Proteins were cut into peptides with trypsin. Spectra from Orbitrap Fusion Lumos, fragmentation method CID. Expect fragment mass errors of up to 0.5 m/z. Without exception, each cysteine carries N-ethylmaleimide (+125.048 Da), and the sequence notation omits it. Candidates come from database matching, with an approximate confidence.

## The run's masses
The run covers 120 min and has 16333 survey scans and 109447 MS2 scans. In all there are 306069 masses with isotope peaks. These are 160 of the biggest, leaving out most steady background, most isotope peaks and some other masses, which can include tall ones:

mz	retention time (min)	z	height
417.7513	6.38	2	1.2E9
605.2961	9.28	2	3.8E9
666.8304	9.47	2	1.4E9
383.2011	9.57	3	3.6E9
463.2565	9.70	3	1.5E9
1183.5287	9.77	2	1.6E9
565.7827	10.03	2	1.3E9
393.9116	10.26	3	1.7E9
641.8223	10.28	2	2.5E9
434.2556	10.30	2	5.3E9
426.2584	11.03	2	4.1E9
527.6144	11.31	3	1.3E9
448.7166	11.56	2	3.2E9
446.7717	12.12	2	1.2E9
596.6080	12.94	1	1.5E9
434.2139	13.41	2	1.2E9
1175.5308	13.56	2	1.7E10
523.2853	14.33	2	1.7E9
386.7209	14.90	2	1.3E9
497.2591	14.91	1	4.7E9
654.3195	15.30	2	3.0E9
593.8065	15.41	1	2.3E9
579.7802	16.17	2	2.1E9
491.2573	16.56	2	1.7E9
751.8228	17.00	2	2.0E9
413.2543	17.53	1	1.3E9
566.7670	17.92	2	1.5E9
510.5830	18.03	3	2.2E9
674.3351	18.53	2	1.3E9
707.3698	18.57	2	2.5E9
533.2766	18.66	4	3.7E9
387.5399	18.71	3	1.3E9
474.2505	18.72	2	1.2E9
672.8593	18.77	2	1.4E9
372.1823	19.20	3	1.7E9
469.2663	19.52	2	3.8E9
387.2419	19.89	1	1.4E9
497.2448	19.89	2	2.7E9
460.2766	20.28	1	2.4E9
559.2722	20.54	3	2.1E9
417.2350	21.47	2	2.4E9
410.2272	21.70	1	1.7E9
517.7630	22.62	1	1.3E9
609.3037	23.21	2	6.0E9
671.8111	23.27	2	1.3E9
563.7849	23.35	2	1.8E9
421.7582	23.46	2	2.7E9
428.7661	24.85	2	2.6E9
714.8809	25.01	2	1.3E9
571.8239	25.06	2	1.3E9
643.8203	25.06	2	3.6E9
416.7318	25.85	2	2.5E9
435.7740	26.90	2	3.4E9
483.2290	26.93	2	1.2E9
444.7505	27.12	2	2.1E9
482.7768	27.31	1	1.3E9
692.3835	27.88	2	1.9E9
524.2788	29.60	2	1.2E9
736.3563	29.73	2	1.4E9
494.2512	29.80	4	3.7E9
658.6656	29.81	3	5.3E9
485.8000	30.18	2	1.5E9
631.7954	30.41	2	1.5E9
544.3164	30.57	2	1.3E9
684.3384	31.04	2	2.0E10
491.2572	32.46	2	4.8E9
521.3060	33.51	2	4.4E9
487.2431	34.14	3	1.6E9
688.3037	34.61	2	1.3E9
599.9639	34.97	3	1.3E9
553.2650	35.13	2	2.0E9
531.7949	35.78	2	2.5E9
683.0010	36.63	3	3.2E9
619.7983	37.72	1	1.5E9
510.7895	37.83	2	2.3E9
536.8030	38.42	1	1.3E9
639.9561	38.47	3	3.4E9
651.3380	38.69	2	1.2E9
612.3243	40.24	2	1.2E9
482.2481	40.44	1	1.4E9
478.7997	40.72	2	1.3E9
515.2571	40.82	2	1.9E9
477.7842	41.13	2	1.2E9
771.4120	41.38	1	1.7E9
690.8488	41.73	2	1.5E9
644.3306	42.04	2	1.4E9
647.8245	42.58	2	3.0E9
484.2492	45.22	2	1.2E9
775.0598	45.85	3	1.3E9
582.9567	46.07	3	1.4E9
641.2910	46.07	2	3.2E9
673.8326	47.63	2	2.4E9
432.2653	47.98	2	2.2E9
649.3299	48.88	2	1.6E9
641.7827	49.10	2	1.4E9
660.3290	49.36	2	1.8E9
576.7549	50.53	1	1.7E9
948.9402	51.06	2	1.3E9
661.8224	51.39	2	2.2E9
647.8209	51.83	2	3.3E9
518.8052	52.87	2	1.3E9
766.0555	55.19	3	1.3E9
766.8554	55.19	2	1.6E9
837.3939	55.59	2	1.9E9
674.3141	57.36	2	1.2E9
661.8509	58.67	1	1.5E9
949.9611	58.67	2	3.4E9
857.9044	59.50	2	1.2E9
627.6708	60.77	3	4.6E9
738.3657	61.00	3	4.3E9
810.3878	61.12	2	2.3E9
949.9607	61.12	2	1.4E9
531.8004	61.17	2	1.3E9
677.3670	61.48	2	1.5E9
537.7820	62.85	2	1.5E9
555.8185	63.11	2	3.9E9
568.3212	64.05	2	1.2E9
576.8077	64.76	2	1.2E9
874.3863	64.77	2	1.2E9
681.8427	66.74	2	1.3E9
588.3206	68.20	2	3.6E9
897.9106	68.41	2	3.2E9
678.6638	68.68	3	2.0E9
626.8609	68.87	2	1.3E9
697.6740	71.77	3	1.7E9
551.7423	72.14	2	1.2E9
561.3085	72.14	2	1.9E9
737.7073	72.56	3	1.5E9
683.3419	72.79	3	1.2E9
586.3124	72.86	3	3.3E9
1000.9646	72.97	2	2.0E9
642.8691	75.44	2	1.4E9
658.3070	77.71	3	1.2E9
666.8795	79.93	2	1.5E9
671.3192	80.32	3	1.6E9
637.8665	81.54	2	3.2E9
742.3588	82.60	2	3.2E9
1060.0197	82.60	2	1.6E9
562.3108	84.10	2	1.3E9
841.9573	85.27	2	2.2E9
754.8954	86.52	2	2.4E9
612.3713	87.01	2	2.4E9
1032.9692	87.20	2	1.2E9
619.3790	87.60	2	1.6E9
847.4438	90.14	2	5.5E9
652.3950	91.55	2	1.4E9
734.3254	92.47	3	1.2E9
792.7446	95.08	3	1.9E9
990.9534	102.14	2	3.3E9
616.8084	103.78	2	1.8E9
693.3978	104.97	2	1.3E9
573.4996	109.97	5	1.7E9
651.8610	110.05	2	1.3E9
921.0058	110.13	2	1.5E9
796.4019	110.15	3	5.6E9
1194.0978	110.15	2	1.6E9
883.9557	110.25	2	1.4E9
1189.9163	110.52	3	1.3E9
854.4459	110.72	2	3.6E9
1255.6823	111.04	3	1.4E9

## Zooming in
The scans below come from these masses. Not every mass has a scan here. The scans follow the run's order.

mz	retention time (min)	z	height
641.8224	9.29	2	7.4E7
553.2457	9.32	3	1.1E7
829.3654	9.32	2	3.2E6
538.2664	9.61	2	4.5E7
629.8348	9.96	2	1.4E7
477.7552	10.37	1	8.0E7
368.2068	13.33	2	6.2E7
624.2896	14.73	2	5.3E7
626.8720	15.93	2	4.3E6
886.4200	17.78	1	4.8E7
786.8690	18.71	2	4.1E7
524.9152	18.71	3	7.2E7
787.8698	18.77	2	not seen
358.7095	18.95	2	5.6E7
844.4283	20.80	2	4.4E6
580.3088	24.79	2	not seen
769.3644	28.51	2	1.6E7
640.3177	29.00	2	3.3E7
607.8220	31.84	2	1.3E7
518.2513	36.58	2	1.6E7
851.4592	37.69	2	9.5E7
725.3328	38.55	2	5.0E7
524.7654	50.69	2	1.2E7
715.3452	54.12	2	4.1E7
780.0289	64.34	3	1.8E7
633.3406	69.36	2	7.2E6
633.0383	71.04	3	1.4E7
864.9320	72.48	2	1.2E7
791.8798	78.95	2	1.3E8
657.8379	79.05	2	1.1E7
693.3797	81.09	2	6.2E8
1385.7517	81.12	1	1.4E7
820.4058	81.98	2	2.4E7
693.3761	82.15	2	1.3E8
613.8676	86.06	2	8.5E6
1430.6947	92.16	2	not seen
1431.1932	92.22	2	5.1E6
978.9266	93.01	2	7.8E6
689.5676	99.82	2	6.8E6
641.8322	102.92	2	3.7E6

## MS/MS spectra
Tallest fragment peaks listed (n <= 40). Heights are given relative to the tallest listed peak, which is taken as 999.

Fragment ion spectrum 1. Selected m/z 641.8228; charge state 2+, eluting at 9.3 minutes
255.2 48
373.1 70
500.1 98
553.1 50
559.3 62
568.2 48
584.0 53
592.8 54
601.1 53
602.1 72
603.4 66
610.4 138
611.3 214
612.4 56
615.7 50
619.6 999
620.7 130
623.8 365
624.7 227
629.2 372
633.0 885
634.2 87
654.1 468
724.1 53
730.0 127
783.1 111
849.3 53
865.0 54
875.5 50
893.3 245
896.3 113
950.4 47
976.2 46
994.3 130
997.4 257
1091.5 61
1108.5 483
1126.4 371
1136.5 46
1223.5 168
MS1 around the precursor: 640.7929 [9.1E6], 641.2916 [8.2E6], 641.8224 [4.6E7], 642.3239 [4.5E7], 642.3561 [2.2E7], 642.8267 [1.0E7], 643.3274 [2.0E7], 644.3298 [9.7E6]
Call: RETIETYTNR
Chance of being right: 99%
Not ruled out: nothing close
Labelled peaks: 373.1 is y(3)-NH3 | 500.1 is b(4) | 553.1 is y(4) | 601.1 is a(5) | 611.3 is b(5)-H2O | 612.4 is b(5)-H2O isotope | 629.2 is b(5) | 633.0 is prec-H2O^2 | 654.1 is y(5) | 783.1 is y(6) | 893.3 is b(7) | 896.3 is y(7) | 976.2 is b(8)-H2O | 994.3 is b(8) | 997.4 is y(8) | 1108.5 is b(9) | 1126.4 is y(9)

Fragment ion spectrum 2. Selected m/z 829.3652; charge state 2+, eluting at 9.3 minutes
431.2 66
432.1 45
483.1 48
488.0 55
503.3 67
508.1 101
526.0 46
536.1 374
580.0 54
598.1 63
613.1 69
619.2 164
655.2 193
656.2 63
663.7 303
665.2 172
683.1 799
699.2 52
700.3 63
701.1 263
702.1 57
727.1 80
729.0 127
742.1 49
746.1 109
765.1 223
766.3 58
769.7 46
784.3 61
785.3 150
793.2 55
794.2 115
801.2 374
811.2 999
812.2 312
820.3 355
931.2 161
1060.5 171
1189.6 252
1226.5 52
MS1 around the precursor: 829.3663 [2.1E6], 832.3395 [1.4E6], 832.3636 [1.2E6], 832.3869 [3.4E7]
Call: EAMHEENANEASVAR
Chance of being right: 99%
Not ruled out: nothing close
Labelled peaks: 503.3 is y(5) | 580.0 is b(5)-H2O | 598.1 is b(5) | 663.7 is y(12)^2 | 699.2 is a(6) | 727.1 is b(6) | 746.1 is y(7) | 765.1 is y(14)^2 | 820.3 is prec-H2O^2 | 931.2 is y(9) | 1060.5 is y(10) | 1189.6 is y(11) | 1226.5 is b(11)

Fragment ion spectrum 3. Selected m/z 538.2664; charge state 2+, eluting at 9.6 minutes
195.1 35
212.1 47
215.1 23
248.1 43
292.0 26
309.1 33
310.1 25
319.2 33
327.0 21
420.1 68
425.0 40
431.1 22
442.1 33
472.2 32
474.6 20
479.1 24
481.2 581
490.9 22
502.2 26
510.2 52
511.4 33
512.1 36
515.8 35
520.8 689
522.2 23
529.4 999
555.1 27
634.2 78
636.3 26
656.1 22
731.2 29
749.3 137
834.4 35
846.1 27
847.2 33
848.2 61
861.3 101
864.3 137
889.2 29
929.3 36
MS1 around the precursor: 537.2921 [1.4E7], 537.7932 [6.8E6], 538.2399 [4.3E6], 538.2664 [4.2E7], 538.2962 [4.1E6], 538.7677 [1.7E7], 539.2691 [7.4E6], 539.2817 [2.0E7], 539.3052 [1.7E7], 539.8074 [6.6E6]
Call: NPDDITTATK
Chance of being right: 99%
Not ruled out: nothing close
Labelled peaks: 195.1 is b(2)-NH3 | 212.1 is b(2) | 248.1 is y(2) | 309.1 is b(3)-H2O | 319.2 is y(3) | 327.0 is b(3) | 420.1 is y(4) | 425.0 is b(4)-NH3 | 442.1 is b(4) | 481.2 is y(9)^2 | 520.8 is y(5) | 529.4 is prec-H2O^2 | 555.1 is b(5) | 634.2 is y(6) | 656.1 is b(6) | 749.3 is y(7) | 864.3 is y(8) | 929.3 is b(9)

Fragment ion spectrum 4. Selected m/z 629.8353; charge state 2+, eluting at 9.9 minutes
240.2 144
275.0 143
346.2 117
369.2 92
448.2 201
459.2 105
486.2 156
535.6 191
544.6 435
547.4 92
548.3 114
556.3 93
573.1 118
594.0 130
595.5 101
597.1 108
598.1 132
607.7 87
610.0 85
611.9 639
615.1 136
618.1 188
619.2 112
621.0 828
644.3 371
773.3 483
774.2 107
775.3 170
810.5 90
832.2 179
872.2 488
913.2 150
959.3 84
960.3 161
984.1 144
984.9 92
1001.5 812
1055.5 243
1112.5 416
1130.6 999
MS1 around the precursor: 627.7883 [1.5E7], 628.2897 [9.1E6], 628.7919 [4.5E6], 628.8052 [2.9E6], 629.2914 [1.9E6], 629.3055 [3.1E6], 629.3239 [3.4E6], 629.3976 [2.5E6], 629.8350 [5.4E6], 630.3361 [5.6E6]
Call: KEEVEANLAAGK
Chance of being right: 99%
Not ruled out: nothing close
Labelled peaks: 275.0 is y(3) | 346.2 is y(4) | 369.2 is b(3)-H2O | 459.2 is y(5) | 486.2 is b(4) | 556.3 is y(6)-NH3 | 573.1 is y(6) | 597.1 is b(5)-H2O | 598.1 is b(5)-NH3 | 615.1 is b(5) | 621.0 is prec-H2O^2 | 644.3 is y(7) | 773.3 is y(8) | 774.2 is y(8) isotope | 872.2 is y(9) | 913.2 is b(8) | 1001.5 is y(10) | 1055.5 is b(10) | 1112.5 is b(11) | 1130.6 is y(11)

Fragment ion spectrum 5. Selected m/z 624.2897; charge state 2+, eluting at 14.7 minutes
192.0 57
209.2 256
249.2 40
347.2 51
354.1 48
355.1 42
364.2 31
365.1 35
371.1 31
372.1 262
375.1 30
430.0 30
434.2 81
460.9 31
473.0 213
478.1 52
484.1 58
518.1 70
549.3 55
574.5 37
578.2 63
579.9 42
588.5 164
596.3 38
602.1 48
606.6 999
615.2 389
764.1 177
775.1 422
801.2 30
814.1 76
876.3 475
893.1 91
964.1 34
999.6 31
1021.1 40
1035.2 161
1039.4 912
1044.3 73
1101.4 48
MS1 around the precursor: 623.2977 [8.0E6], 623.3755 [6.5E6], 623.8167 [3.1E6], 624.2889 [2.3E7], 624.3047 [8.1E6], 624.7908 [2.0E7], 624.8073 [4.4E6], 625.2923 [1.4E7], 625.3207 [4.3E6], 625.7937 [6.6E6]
Call: AHYTPEDMVGK
Chance of being right: 99%
Not ruled out: nothing close
Labelled peaks: 209.2 is b(2) | 354.1 is b(3)-H2O | 372.1 is b(3) | 434.2 is y(4) | 473.0 is b(4) | 549.3 is y(5) | 588.5 is y(10)^2 | 615.2 is prec-H2O^2 | 775.1 is y(7) | 814.1 is b(7) | 876.3 is y(8) | 1039.4 is y(9) | 1044.3 is b(9) | 1101.4 is b(10)

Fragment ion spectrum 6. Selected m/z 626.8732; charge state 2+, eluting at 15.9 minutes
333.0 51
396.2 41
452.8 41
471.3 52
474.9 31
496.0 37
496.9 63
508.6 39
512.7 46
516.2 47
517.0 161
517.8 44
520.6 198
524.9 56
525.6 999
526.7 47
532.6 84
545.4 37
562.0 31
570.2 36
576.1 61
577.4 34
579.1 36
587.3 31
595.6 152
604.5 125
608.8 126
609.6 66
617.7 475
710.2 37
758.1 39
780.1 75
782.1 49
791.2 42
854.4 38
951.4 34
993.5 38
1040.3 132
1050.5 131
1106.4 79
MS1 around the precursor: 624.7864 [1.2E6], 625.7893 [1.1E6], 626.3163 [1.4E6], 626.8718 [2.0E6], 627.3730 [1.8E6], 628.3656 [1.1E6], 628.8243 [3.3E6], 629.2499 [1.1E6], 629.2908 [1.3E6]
Call: TTPVLRNPNLK
Chance of being right: 99%
Not ruled out: nothing close
Labelled peaks: 471.3 is y(4) | 525.6 is y(9)^2 | 617.7 is prec-H2O^2 | 854.4 is y(7) | 993.5 is b(9) | 1050.5 is y(9) | 1106.4 is b(10)

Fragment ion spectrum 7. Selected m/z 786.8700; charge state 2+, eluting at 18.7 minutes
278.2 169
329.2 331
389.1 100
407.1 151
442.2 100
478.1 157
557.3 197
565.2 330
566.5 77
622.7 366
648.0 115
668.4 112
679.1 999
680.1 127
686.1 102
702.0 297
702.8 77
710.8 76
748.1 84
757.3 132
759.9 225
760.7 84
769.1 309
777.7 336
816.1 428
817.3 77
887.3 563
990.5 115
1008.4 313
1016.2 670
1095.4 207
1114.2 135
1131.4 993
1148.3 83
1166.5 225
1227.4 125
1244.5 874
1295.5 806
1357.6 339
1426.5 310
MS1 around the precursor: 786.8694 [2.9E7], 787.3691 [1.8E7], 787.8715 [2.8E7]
Call: SQILDEANHSAEMK
Chance of being right: 99%
Not ruled out: nothing close
Labelled peaks: 278.2 is y(2) | 329.2 is b(3) | 389.1 is y(3)-H2O | 407.1 is y(3) | 442.2 is b(4) | 478.1 is y(4) | 557.3 is b(5) or y(10)-H2O^2 | 565.2 is y(5) | 622.7 is y(11)^2 | 679.1 is y(12)^2 | 686.1 is b(6) | 757.3 is b(7) | 777.7 is prec-H2O^2 | 816.1 is y(7) | 817.3 is y(7) isotope | 887.3 is y(8) | 990.5 is b(9)-H2O | 1008.4 is b(9) | 1016.2 is y(9) | 1095.4 is b(10) | 1131.4 is y(10) | 1166.5 is b(11) | 1244.5 is y(11) | 1295.5 is b(12) | 1357.6 is y(12) | 1426.5 is b(13)

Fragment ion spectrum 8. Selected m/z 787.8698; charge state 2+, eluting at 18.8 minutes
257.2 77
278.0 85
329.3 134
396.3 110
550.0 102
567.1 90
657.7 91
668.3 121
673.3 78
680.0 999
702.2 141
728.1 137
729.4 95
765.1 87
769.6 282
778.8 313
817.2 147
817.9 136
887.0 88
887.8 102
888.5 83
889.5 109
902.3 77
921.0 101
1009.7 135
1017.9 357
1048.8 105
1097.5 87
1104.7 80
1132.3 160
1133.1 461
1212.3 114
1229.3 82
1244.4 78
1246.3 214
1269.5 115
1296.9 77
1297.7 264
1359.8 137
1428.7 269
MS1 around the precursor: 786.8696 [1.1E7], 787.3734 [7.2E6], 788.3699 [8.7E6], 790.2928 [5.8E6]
Call: no peptide assigned

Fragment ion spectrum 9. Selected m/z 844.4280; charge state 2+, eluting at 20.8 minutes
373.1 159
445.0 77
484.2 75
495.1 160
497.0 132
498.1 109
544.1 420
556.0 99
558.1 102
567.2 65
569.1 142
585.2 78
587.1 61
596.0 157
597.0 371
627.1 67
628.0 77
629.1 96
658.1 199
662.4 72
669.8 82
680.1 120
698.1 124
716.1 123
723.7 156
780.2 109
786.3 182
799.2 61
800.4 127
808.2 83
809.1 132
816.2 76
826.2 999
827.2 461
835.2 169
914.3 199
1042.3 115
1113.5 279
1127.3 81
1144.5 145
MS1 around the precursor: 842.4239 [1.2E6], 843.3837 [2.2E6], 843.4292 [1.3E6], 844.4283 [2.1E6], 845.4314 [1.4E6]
Call: QIGYLAQQQNPQSGR
Chance of being right: 99%
Not ruled out: nothing close
Labelled peaks: 445.0 is b(4)-NH3 | 544.1 is y(5) | 558.1 is b(5)-NH3 | 628.0 is b(6)-H2O | 629.1 is b(6)-NH3 | 658.1 is y(6) | 786.3 is y(7) | 835.2 is prec-H2O^2 | 914.3 is y(8) | 1042.3 is y(9) | 1113.5 is y(10) | 1127.3 is b(10)-NH3 | 1144.5 is b(10)

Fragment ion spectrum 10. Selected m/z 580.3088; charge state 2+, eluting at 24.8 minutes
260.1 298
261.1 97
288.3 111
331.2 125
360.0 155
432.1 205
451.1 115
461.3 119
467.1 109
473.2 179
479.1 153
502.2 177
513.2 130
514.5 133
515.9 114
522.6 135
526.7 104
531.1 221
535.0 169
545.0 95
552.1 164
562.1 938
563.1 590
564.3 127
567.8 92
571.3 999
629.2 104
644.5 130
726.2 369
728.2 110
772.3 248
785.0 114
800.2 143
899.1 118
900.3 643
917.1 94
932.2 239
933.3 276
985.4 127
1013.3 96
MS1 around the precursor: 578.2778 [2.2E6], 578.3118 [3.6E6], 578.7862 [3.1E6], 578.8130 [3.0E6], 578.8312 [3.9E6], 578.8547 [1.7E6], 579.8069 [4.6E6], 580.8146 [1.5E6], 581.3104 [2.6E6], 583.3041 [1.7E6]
Call: MQQQIVGDIK
Chance of being right: 99%
Not ruled out: nothing close
Labelled peaks: 260.1 is y(2) | 360.0 is a(3) | 432.1 is y(4) | 513.2 is y(5)-H2O | 515.9 is b(4) | 531.1 is y(5) | 571.3 is prec-H2O^2 | 629.2 is b(5) | 644.5 is y(6) | 728.2 is b(6) | 772.3 is y(7) | 900.3 is y(8) or b(8) | 1013.3 is b(9)

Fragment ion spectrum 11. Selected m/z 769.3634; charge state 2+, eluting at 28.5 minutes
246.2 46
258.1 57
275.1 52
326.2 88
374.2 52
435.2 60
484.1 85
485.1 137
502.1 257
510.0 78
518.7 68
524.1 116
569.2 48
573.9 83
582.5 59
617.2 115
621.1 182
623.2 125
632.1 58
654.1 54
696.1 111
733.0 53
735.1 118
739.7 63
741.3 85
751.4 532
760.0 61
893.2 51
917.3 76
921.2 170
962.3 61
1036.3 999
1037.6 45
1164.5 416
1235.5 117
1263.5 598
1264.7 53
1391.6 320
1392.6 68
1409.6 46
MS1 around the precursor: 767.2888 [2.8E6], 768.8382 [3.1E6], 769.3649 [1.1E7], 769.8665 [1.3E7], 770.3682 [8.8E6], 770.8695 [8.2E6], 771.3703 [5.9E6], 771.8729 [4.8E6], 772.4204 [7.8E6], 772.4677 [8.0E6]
Call: RFMGENWDQVQK
Chance of being right: 99%
Not ruled out: nothing close
Labelled peaks: 258.1 is y(2)-NH3 | 275.1 is y(2) | 374.2 is y(3) | 435.2 is b(3) | 484.1 is y(4)-H2O | 485.1 is y(4)-NH3 | 502.1 is y(4) | 518.7 is b(8)^2 | 524.1 is y(8)^2 | 617.2 is y(5) | 621.1 is b(5) | 623.2 is b(10)-H2O^2 | 696.1 is b(11)^2 | 735.1 is b(6) | 893.2 is a(7) | 917.3 is y(7) | 921.2 is b(7) | 1036.3 is b(8) | 1164.5 is b(9) | 1235.5 is a(10) | 1263.5 is b(10) | 1391.6 is b(11) | 1392.6 is b(11) isotope

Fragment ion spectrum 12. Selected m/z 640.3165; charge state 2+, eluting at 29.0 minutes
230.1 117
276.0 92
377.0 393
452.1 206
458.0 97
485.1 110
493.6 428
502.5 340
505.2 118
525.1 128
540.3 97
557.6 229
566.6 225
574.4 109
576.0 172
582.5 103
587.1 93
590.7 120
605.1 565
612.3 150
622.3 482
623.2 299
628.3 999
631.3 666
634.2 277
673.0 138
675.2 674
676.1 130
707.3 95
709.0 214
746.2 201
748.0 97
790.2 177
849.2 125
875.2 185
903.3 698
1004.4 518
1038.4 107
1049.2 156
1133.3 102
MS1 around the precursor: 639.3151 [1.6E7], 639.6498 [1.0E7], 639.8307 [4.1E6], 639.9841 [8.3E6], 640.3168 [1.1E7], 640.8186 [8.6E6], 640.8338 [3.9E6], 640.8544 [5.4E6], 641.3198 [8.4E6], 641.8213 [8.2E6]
Call: RANYAVDLTQE
Chance of being right: 99%
Not ruled out: nothing close
Labelled peaks: 276.0 is y(2) | 377.0 is y(3) | 452.1 is b(8)^2 | 502.5 is b(9)^2 | 505.2 is b(4) | 566.6 is b(10)^2 | 576.0 is b(5) | 587.1 is y(5)-H2O | 605.1 is y(5) | 631.3 is prec-H2O^2 | 675.2 is b(6) | 676.1 is b(6) isotope | 790.2 is b(7) | 903.3 is b(8) | 1004.4 is b(9)

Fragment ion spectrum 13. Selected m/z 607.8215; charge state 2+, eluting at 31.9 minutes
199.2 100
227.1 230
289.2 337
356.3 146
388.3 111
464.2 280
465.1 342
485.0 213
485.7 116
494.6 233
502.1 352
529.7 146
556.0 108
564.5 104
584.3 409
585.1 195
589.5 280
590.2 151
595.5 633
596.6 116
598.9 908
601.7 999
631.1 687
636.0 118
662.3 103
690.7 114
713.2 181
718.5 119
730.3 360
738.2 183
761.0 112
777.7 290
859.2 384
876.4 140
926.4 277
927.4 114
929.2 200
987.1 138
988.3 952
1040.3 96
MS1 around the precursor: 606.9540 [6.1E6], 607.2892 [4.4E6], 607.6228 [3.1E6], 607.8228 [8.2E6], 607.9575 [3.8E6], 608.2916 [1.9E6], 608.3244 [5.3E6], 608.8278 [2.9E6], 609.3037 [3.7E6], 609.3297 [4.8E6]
Call: ILEEVENVNR
Chance of being right: 99%
Not ruled out: nothing close
Labelled peaks: 199.2 is a(2) | 227.1 is b(2) | 289.2 is y(2) | 356.3 is b(3) | 388.3 is y(3) | 485.0 is b(4) or y(4)-NH3 | 494.6 is y(8)^2 | 502.1 is y(4) | 584.3 is b(5) | 585.1 is b(5) isotope | 598.9 is prec-H2O^2 | 631.1 is y(5) | 713.2 is b(6) | 730.3 is y(6) | 859.2 is y(7) | 926.4 is b(8) | 927.4 is b(8) isotope | 988.3 is y(8) | 1040.3 is b(9)

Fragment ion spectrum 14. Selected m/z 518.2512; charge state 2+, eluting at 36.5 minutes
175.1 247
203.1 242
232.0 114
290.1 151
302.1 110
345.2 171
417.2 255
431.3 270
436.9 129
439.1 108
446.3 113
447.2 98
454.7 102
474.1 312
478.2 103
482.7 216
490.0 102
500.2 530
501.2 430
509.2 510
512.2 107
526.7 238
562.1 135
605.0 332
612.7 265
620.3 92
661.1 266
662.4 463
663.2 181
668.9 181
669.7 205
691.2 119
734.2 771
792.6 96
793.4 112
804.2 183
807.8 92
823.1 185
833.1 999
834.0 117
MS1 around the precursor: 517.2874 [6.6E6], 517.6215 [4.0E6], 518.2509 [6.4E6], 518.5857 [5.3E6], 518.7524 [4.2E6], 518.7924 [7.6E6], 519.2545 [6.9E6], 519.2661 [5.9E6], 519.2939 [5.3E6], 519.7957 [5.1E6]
Call: AMVEMEIGR
Chance of being right: 99%
Not ruled out: nothing close
Labelled peaks: 175.1 is y(1) | 203.1 is b(2) | 232.0 is y(2) | 302.1 is b(3) | 345.2 is y(3) | 417.2 is y(7)^2 | 474.1 is y(4) | 482.7 is y(8)^2 | 509.2 is prec-H2O^2 | 562.1 is b(5) | 605.0 is y(5) | 691.2 is b(6) | 734.2 is y(6) | 804.2 is b(7) | 833.1 is y(7) | 834.0 is y(7) isotope

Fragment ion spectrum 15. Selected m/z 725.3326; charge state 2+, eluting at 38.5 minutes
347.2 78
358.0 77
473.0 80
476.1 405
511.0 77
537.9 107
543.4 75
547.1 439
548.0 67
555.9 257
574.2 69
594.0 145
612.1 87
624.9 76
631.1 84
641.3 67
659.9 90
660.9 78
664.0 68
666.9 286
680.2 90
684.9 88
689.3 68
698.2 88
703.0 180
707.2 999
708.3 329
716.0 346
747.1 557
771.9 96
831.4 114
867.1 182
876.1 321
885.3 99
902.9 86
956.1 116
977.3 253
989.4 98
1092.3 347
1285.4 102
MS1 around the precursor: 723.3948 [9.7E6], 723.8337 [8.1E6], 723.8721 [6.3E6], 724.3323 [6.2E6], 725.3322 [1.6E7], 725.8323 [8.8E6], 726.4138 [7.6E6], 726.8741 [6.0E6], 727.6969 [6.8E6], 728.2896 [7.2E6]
Call: EDIDTESLAEEAK
Chance of being right: 99%
Not ruled out: nothing close
Labelled peaks: 347.2 is y(3) | 358.0 is b(3) | 473.0 is b(4) | 476.1 is y(4) | 547.1 is y(5) | 548.0 is y(5) isotope | 555.9 is b(5)-H2O | 574.2 is b(5) | 684.9 is b(6)-H2O | 703.0 is b(6) | 716.0 is prec-H2O^2 | 747.1 is y(7) | 876.1 is y(8) | 885.3 is b(8)-H2O | 956.1 is b(9)-H2O | 977.3 is y(9) | 1092.3 is y(10) | 1285.4 is b(12)-H2O

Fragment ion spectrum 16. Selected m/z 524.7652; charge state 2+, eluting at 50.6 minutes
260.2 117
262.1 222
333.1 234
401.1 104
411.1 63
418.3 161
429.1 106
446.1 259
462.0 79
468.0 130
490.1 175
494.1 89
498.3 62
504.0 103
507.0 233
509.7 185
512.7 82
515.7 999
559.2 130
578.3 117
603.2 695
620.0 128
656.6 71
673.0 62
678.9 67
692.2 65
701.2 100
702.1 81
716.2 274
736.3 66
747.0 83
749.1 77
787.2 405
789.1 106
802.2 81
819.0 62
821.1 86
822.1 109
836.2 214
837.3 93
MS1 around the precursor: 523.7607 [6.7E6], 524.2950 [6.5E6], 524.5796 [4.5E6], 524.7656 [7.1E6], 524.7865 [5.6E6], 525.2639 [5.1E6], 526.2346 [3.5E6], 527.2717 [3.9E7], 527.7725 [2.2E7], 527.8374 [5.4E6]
Call: FNAILCSR
Chance of being right: 95%
Not ruled out: nothing close
Labelled peaks: 262.1 is y(2) or b(2) | 333.1 is b(3) | 429.1 is b(4)-NH3 | 446.1 is b(4) | 490.1 is y(3) | 515.7 is prec-H2O^2 | 559.2 is b(5) | 603.2 is y(4) | 716.2 is y(5) | 787.2 is y(6) or b(6)

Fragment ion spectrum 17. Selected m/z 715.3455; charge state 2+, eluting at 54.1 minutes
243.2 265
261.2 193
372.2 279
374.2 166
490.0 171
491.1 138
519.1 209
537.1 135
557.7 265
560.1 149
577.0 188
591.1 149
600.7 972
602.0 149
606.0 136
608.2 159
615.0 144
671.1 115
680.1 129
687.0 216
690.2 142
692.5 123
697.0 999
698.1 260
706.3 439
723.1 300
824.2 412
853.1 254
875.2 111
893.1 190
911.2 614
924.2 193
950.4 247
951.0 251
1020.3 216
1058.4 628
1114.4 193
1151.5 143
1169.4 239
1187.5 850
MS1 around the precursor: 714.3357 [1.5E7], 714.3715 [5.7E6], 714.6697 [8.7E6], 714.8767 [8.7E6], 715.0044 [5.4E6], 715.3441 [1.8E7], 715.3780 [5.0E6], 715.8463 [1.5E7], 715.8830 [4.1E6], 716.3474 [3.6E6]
Call: IEEFSTDAYLGGK
Chance of being right: 99%
Not ruled out: nothing close
Labelled peaks: 243.2 is b(2) | 261.2 is y(3) | 372.2 is b(3) | 374.2 is y(4) | 519.1 is b(4) | 537.1 is y(5) | 591.1 is y(6)-NH3 | 606.0 is b(5) | 608.2 is y(6) | 706.3 is prec-H2O^2 | 723.1 is y(7) | 824.2 is y(8) | 875.2 is b(8)-H2O | 893.1 is b(8) | 911.2 is y(9) | 1058.4 is y(10) | 1151.5 is b(10)-H2O | 1169.4 is b(10) | 1187.5 is y(11)

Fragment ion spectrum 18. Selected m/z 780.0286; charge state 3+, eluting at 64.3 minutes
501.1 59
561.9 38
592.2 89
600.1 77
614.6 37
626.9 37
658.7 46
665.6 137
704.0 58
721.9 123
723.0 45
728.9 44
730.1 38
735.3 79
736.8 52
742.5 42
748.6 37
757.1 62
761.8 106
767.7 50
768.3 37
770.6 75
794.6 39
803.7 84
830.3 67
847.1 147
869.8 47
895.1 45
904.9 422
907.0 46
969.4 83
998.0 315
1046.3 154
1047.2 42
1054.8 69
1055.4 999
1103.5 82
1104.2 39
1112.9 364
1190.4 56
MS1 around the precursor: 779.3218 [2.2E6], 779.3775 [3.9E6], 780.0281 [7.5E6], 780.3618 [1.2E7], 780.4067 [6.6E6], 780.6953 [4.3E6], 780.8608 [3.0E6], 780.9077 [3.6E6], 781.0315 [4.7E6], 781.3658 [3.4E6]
Call: IDDGEDSYIFHSETEVGPTVK
Chance of being right: 99%
Not ruled out: nothing close
Labelled peaks: 501.1 is y(5) | 592.2 is y(11)^2 | 600.1 is y(6) | 665.6 is y(12)^2 or y(18)^3 | 803.7 is y(14)^2 | 830.3 is y(8) | 847.1 is y(15)^2 | 869.8 is b(15)^2 | 895.1 is b(8) | 904.9 is y(16)^2 | 969.4 is y(17)^2 | 998.0 is y(18)^2 | 1046.3 is y(10) | 1047.2 is y(10) isotope | 1055.4 is y(19)^2 | 1112.9 is y(20)^2

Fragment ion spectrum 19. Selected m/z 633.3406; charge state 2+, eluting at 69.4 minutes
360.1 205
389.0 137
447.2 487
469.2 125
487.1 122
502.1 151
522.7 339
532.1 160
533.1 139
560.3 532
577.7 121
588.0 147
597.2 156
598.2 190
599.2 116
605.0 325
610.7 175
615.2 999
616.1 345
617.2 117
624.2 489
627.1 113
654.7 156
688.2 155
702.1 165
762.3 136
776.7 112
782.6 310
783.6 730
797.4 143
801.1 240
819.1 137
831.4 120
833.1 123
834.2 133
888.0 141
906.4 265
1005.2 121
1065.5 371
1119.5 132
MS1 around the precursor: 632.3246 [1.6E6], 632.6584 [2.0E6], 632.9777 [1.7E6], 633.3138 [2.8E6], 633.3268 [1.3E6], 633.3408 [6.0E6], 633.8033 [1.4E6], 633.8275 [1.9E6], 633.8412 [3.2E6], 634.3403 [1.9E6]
Call: SISFEAALSNVK
Chance of being right: 99%
Not ruled out: nothing close
Labelled peaks: 360.1 is y(3) | 447.2 is y(4) | 560.3 is y(5) | 624.2 is prec-H2O^2 | 688.2 is b(7)-H2O | 831.4 is y(8) | 906.4 is b(9) | 1065.5 is y(10) | 1119.5 is b(11)

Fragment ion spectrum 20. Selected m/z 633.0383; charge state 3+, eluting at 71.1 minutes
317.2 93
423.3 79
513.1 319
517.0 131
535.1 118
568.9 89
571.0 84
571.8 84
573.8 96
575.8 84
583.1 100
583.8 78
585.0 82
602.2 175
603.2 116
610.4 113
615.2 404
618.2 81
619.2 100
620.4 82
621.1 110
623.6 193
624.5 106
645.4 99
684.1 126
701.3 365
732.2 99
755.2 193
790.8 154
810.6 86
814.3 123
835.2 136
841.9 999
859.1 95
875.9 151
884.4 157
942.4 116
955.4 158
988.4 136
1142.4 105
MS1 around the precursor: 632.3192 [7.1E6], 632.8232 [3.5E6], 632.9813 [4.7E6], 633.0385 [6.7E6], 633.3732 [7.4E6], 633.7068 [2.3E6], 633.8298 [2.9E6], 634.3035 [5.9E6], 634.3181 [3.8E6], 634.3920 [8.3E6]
Call: RFLNAVLQAELEPIRK
Chance of being right: 99%
Not ruled out: nothing close
Labelled peaks: 513.1 is y(4) | 602.2 is b(5) | 619.2 is b(11)-H2O^2 | 701.3 is b(6) | 755.2 is y(6) | 814.3 is b(7) | 875.9 is b(15)^2 | 884.4 is y(7) | 942.4 is b(8) | 955.4 is y(8) | 1142.4 is b(10)

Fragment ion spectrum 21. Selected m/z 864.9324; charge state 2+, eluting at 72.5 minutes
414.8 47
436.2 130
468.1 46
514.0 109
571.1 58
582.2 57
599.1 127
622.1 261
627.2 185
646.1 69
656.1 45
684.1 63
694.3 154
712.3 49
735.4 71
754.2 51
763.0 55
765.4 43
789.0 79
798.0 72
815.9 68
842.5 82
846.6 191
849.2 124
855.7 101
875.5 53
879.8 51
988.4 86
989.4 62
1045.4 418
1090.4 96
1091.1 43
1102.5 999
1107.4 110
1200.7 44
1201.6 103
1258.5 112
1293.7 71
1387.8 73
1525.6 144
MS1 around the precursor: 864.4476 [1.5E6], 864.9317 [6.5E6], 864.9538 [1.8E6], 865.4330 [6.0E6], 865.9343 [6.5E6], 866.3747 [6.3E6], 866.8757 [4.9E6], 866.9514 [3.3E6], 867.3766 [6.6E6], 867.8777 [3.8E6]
Call: ICEGVGPVNISVSSSR
Chance of being right: 75%
Not ruled out: LCEGVGPVNISVSSSR (confidence 25%)
I/L variants: identical fragment masses.
Labelled peaks (best match): 436.2 is y(4) | 599.1 is a(5) | 622.1 is y(6) | 627.2 is b(5) | 656.1 is a(6) | 684.1 is b(6) | 694.3 is y(14)^2 | 735.4 is y(7) | 763.0 is b(7)-H2O | 849.2 is y(8) | 855.7 is prec-H2O^2 | 1045.4 is y(10) | 1090.4 is b(10)-NH3 | 1102.5 is y(11) | 1107.4 is b(10) | 1201.6 is y(12) | 1258.5 is y(13) | 1293.7 is b(12) | 1387.8 is y(14)

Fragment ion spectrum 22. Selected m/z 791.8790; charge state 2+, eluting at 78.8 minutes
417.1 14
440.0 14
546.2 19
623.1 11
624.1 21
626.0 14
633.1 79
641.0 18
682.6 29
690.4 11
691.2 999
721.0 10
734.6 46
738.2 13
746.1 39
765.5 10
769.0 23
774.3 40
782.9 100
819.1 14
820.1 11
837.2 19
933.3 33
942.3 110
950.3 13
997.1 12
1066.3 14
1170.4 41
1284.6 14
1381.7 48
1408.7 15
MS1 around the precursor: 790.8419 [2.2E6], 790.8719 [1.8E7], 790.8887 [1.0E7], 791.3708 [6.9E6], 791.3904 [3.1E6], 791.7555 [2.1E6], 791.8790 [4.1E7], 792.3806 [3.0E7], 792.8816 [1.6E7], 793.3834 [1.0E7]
Call: NSPNCPVLSELER
Chance of being right: 99%
Not ruled out: nothing close
Labelled peaks: 417.1 is y(3) | 624.1 is b(5)-NH3 | 633.1 is y(5) | 691.2 is y(11)^2 | 734.6 is y(12)^2 | 746.1 is y(6) | 782.9 is prec-H2O^2 | 837.2 is b(7) | 933.3 is b(8)-NH3 | 942.3 is y(8) | 950.3 is b(8) | 1170.4 is y(9) | 1381.7 is y(11)

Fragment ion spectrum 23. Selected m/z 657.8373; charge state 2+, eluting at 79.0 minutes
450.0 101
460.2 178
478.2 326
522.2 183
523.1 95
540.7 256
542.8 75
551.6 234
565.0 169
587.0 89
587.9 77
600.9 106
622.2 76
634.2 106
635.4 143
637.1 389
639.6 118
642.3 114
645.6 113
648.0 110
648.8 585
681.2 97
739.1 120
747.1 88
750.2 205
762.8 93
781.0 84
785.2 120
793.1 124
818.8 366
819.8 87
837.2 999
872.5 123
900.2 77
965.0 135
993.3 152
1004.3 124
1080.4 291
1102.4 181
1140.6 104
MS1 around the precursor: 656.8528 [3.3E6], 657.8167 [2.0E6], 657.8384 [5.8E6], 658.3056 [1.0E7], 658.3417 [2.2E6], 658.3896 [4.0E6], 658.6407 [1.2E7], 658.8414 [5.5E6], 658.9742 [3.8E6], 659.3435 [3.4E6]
Call: AYSGVSLDSFIR
Chance of being right: 99%
Not ruled out: nothing close
Labelled peaks: 450.0 is a(5) | 478.2 is b(5) | 522.2 is y(4) | 540.7 is y(10)^2 | 565.0 is b(6) | 622.2 is y(11)^2 | 637.1 is y(5) | 648.8 is prec-H2O^2 | 750.2 is y(6) | 793.1 is b(8) | 837.2 is y(7) | 993.3 is y(9) | 1080.4 is y(10)

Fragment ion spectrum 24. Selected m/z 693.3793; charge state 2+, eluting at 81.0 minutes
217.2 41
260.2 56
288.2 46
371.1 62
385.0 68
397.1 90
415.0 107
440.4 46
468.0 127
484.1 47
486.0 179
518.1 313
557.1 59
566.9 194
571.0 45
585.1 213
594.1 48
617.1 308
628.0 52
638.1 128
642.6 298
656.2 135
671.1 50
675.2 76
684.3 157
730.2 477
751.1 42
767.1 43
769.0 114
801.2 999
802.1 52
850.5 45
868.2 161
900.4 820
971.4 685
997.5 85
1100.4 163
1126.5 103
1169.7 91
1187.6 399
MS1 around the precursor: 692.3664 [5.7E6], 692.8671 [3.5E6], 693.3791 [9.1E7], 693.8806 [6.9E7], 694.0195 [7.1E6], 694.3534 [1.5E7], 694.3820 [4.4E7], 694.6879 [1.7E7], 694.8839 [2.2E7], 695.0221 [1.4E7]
Call: TPSEAVALVEELK
Chance of being right: 99%
Not ruled out: nothing close
Labelled peaks: 260.2 is y(2) | 371.1 is y(3)-H2O | 397.1 is b(4)-H2O | 415.0 is b(4) | 468.0 is b(5)-H2O | 486.0 is b(5) | 518.1 is y(4) | 557.1 is a(6) | 566.9 is b(6)-H2O | 585.1 is b(6) | 594.1 is y(11)^2 | 617.1 is y(5) | 638.1 is b(7)-H2O | 642.6 is y(12)^2 | 656.2 is b(7) | 684.3 is prec-H2O^2 | 730.2 is y(6) | 751.1 is b(8)-H2O | 769.0 is b(8) | 801.2 is y(7) | 802.1 is y(7) isotope | 850.5 is b(9)-H2O | 868.2 is b(9) | 900.4 is y(8) | 971.4 is y(9) | 997.5 is b(10) | 1100.4 is y(10) | 1126.5 is b(11) | 1187.6 is y(11)

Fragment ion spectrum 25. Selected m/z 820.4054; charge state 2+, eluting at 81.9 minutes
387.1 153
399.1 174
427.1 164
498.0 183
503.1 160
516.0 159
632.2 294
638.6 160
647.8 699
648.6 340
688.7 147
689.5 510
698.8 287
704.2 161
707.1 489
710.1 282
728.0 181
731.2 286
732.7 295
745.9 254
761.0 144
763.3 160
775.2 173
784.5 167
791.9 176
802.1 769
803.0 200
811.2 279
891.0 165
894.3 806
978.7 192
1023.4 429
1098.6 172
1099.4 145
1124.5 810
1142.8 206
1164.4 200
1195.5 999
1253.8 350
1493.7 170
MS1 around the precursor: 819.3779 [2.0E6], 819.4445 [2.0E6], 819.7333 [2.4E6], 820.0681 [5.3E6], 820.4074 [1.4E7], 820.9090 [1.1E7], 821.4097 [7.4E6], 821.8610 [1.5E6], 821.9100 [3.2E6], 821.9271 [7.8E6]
Call: ETDVATEYVEALATK
Chance of being right: 99%
Not ruled out: nothing close
Labelled peaks: 427.1 is b(4)-H2O | 498.0 is b(5)-H2O | 503.1 is y(5) | 516.0 is b(5) | 632.2 is y(6) | 647.8 is y(12)^2 | 731.2 is y(7) | 811.2 is prec-H2O^2 | 894.3 is y(8) | 1023.4 is y(9) | 1124.5 is y(10) | 1195.5 is y(11) | 1493.7 is b(14) or y(14)-NH3

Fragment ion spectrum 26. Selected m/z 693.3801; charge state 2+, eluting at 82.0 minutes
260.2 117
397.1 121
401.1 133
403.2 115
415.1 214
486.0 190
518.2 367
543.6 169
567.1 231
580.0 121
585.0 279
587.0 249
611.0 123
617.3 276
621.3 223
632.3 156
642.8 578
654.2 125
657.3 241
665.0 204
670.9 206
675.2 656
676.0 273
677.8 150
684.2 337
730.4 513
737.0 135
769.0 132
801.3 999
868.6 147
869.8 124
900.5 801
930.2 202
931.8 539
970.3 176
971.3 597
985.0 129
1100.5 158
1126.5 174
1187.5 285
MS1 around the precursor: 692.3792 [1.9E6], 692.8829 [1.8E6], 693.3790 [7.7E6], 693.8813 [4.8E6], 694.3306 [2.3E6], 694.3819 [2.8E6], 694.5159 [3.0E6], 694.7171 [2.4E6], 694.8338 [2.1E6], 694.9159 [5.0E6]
Same precursor as scan 24. The peaks in common include scan 24's y(5), y(6), y(7), y(8), y(9), y(10), y(11) and y(12)^2.
Call: TPSEAVALVEELK
Chance of being right: 99%
Not ruled out: nothing close
Labelled peaks: 260.2 is y(2) | 397.1 is b(4)-H2O | 401.1 is y(7)^2 | 415.1 is b(4) | 486.0 is b(5) | 518.2 is y(4) | 567.1 is b(6)-H2O | 585.0 is b(6) | 617.3 is y(5) | 642.8 is y(12)^2 | 684.2 is prec-H2O^2 | 730.4 is y(6) | 801.3 is y(7) | 868.6 is b(9) | 900.5 is y(8) | 971.3 is y(9) | 1100.5 is y(10) | 1126.5 is b(11) | 1187.5 is y(11)

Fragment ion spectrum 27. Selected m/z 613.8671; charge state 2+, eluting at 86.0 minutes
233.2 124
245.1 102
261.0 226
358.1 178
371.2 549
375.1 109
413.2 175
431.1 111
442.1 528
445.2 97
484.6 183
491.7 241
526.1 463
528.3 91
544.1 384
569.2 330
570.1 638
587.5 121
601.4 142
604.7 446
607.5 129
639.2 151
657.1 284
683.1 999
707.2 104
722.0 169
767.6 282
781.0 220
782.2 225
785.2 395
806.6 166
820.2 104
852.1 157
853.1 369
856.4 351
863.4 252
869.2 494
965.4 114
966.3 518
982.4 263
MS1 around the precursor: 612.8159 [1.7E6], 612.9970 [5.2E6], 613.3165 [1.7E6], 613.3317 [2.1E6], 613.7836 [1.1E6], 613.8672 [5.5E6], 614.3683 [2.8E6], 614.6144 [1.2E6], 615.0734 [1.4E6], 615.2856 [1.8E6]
Call: MLLSVLQAPVR
Chance of being right: 99%
Not ruled out: nothing close
Labelled peaks: 245.1 is b(2) | 358.1 is b(3) | 371.2 is y(3) | 442.1 is y(4) | 445.2 is b(4) | 491.7 is y(9)^2 | 526.1 is b(5)-H2O | 544.1 is b(5) | 570.1 is y(5) | 604.7 is prec-H2O^2 | 639.2 is b(6)-H2O | 657.1 is b(6) | 683.1 is y(6) | 782.2 is y(7) | 785.2 is b(7) | 856.4 is b(8) | 869.2 is y(8) | 965.4 is y(9)-NH3 | 982.4 is y(9)

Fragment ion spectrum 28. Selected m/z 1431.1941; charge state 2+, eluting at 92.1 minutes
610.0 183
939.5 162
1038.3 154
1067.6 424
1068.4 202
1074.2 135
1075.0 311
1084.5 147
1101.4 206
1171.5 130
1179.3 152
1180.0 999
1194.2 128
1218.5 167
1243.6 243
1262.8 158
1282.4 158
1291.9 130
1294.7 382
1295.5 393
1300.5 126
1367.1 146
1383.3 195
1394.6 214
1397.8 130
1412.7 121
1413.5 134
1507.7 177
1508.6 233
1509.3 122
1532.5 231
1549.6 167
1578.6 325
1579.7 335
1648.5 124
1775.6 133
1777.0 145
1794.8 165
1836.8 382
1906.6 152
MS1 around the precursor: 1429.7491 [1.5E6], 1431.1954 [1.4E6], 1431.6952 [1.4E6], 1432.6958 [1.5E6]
Call: EMNQPLPTNSGIANVNIESQIGEYNK isolated at M+1
Chance of being right: 65%
Not ruled out: EMNQPLPTNSGIANVNIESQIGEYN(deam)K (confidence 15%); EMNQPLPTNSGIANVNIESQ(deam)IGEYNK (confidence 5%)
Either deamidation, or the instrument picked a heavier isotope.
Labelled peaks (best match): 610.0 is y(5) | 1067.6 is y(9) | 1068.4 is y(9) isotope | 1075.0 is y(20)^2 | 1084.5 is a(10) | 1180.0 is y(22)^2 | 1243.6 is y(23)^2 | 1282.4 is b(12) | 1294.7 is y(11) | 1300.5 is y(24)^2 | 1507.7 is y(13) | 1549.6 is b(15)-NH3 | 1578.6 is y(14) | 1579.7 is y(14) isotope | 1775.6 is b(17)-H2O

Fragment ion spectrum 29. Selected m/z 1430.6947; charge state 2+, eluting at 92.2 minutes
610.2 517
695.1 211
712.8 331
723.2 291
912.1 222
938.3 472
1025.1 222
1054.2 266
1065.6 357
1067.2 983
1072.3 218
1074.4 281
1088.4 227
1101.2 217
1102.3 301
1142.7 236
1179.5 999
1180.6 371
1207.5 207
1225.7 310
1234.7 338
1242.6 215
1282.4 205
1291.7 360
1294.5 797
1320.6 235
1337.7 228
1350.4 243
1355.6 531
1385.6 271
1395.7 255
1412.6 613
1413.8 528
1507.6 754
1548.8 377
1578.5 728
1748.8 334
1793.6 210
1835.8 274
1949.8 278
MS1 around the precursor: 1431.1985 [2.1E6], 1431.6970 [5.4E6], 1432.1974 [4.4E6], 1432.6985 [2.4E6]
Call: EMNQPLPTNSGIANVNIESQIGEYNK
Chance of being right: 99%
Not ruled out: nothing close
Labelled peaks: 610.2 is y(5) | 695.1 is b(6)-H2O | 723.2 is y(6) | 938.3 is y(8) | 1067.2 is y(9) | 1074.4 is y(20)^2 | 1179.5 is y(22)^2 | 1282.4 is b(12) | 1294.5 is y(11) | 1507.6 is y(13) | 1578.5 is y(14) | 1748.8 is y(16) | 1793.6 is b(17) | 1835.8 is y(17) | 1949.8 is y(18)

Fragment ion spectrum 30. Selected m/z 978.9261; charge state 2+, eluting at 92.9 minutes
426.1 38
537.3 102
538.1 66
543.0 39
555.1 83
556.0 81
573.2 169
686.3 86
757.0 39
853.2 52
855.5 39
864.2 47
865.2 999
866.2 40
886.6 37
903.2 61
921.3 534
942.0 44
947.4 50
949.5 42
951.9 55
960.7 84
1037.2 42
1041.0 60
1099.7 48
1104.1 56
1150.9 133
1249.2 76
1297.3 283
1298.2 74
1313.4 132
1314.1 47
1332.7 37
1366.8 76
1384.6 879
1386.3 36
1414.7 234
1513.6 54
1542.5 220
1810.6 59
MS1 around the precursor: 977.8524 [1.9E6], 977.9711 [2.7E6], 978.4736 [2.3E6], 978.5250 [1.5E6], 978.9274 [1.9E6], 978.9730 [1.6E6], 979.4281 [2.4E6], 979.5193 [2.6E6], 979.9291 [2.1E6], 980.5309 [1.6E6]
Call: GSGNVGTPGCVSFMFDEK
Chance of being right: 90%
Not ruled out: nothing close
Labelled peaks: 555.1 is b(7)-H2O | 573.2 is b(7) | 903.2 is y(7) | 1037.2 is b(11)-NH3 | 1384.6 is y(11) | 1542.5 is y(13) | 1810.6 is b(17)

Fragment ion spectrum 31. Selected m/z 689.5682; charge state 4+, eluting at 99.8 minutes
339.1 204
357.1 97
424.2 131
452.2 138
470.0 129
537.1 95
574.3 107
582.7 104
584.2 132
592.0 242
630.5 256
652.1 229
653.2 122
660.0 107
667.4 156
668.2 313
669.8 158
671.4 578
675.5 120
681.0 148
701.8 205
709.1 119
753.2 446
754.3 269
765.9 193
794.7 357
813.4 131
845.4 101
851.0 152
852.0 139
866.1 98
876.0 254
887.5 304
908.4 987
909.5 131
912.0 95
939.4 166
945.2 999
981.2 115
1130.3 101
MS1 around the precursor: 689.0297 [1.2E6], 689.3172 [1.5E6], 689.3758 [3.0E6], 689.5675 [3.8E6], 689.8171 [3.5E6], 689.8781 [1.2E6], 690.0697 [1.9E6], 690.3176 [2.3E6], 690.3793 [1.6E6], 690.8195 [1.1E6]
Call: NHEYDEIRDNMLGWDITDYGLGK isolated at M+1
Chance of being right: 90%
Not ruled out: nothing close
Labelled peaks: 537.1 is y(5) | 584.2 is y(10)^2 | 630.5 is b(15)^3 | 652.1 is y(6) | 653.2 is y(6) isotope | 668.2 is b(16)^3 | 669.8 is y(12)^2 | 701.8 is b(17)^3 | 753.2 is y(7) | 754.3 is y(7) isotope | 765.9 is b(12)^2 | 794.7 is b(13)^2 or b(19)^3 | 887.5 is b(14)^2 | 945.2 is b(15)^2 | 981.2 is y(9)

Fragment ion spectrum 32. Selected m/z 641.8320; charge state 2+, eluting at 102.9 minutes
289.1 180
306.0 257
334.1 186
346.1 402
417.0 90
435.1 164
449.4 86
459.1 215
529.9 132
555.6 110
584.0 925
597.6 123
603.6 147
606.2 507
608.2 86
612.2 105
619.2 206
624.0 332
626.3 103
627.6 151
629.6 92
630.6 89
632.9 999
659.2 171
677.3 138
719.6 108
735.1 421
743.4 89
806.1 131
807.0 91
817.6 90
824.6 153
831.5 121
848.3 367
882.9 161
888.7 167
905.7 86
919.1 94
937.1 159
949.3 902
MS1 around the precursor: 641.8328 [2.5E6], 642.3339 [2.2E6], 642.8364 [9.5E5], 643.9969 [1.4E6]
Call: WFTLEFIGNR
Chance of being right: 99%
Not ruled out: nothing close
Labelled peaks: 289.1 is y(2) | 306.0 is a(2) | 334.1 is b(2) | 346.1 is y(3) | 417.0 is b(3)-H2O | 435.1 is b(3) | 459.1 is y(4) | 606.2 is y(5) | 632.9 is prec-H2O^2 | 659.2 is b(5)-H2O | 677.3 is b(5) | 735.1 is y(6) | 848.3 is y(7) | 949.3 is y(8)

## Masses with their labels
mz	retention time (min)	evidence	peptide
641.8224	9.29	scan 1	RETIETYTNR
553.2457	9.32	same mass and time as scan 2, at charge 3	EAMHEENANEASVAR
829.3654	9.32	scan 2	EAMHEENANEASVAR
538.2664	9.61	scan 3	NPDDITTATK
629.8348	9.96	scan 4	KEEVEANLAAGK
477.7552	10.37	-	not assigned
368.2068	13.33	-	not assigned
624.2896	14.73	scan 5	AHYTPEDMVGK
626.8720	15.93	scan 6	TTPVLRNPNLK
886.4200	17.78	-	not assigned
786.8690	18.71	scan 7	SQILDEANHSAEMK
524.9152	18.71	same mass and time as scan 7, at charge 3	SQILDEANHSAEMK
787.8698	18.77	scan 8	not assigned
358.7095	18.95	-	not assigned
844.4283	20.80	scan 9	QIGYLAQQQNPQSGR
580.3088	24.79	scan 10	MQQQIVGDIK
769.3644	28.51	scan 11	RFMGENWDQVQK
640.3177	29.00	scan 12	RANYAVDLTQE
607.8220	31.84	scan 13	ILEEVENVNR
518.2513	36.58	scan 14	AMVEMEIGR
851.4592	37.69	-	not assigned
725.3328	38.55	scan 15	EDIDTESLAEEAK
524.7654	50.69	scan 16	FNAILCSR
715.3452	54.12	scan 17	IEEFSTDAYLGGK
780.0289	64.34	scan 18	IDDGEDSYIFHSETEVGPTVK
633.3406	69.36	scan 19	SISFEAALSNVK
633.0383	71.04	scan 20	RFLNAVLQAELEPIRK
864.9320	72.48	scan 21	ICEGVGPVNISVSSSR (I or L uncertain)
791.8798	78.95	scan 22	NSPNCPVLSELER
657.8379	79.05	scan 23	AYSGVSLDSFIR
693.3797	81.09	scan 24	TPSEAVALVEELK
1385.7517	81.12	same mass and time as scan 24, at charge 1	TPSEAVALVEELK
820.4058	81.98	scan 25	ETDVATEYVEALATK
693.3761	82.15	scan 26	TPSEAVALVEELK
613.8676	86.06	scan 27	MLLSVLQAPVR
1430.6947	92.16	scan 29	EMNQPLPTNSGIANVNIESQIGEYNK
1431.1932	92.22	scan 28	EMNQPLPTNSGIANVNIESQIGEYNK isolated at M+1 (uncertain)
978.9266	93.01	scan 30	GSGNVGTPGCVSFMFDEK
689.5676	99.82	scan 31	NHEYDEIRDNMLGWDITDYGLGK isolated at M+1
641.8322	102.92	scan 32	WFTLEFIGNR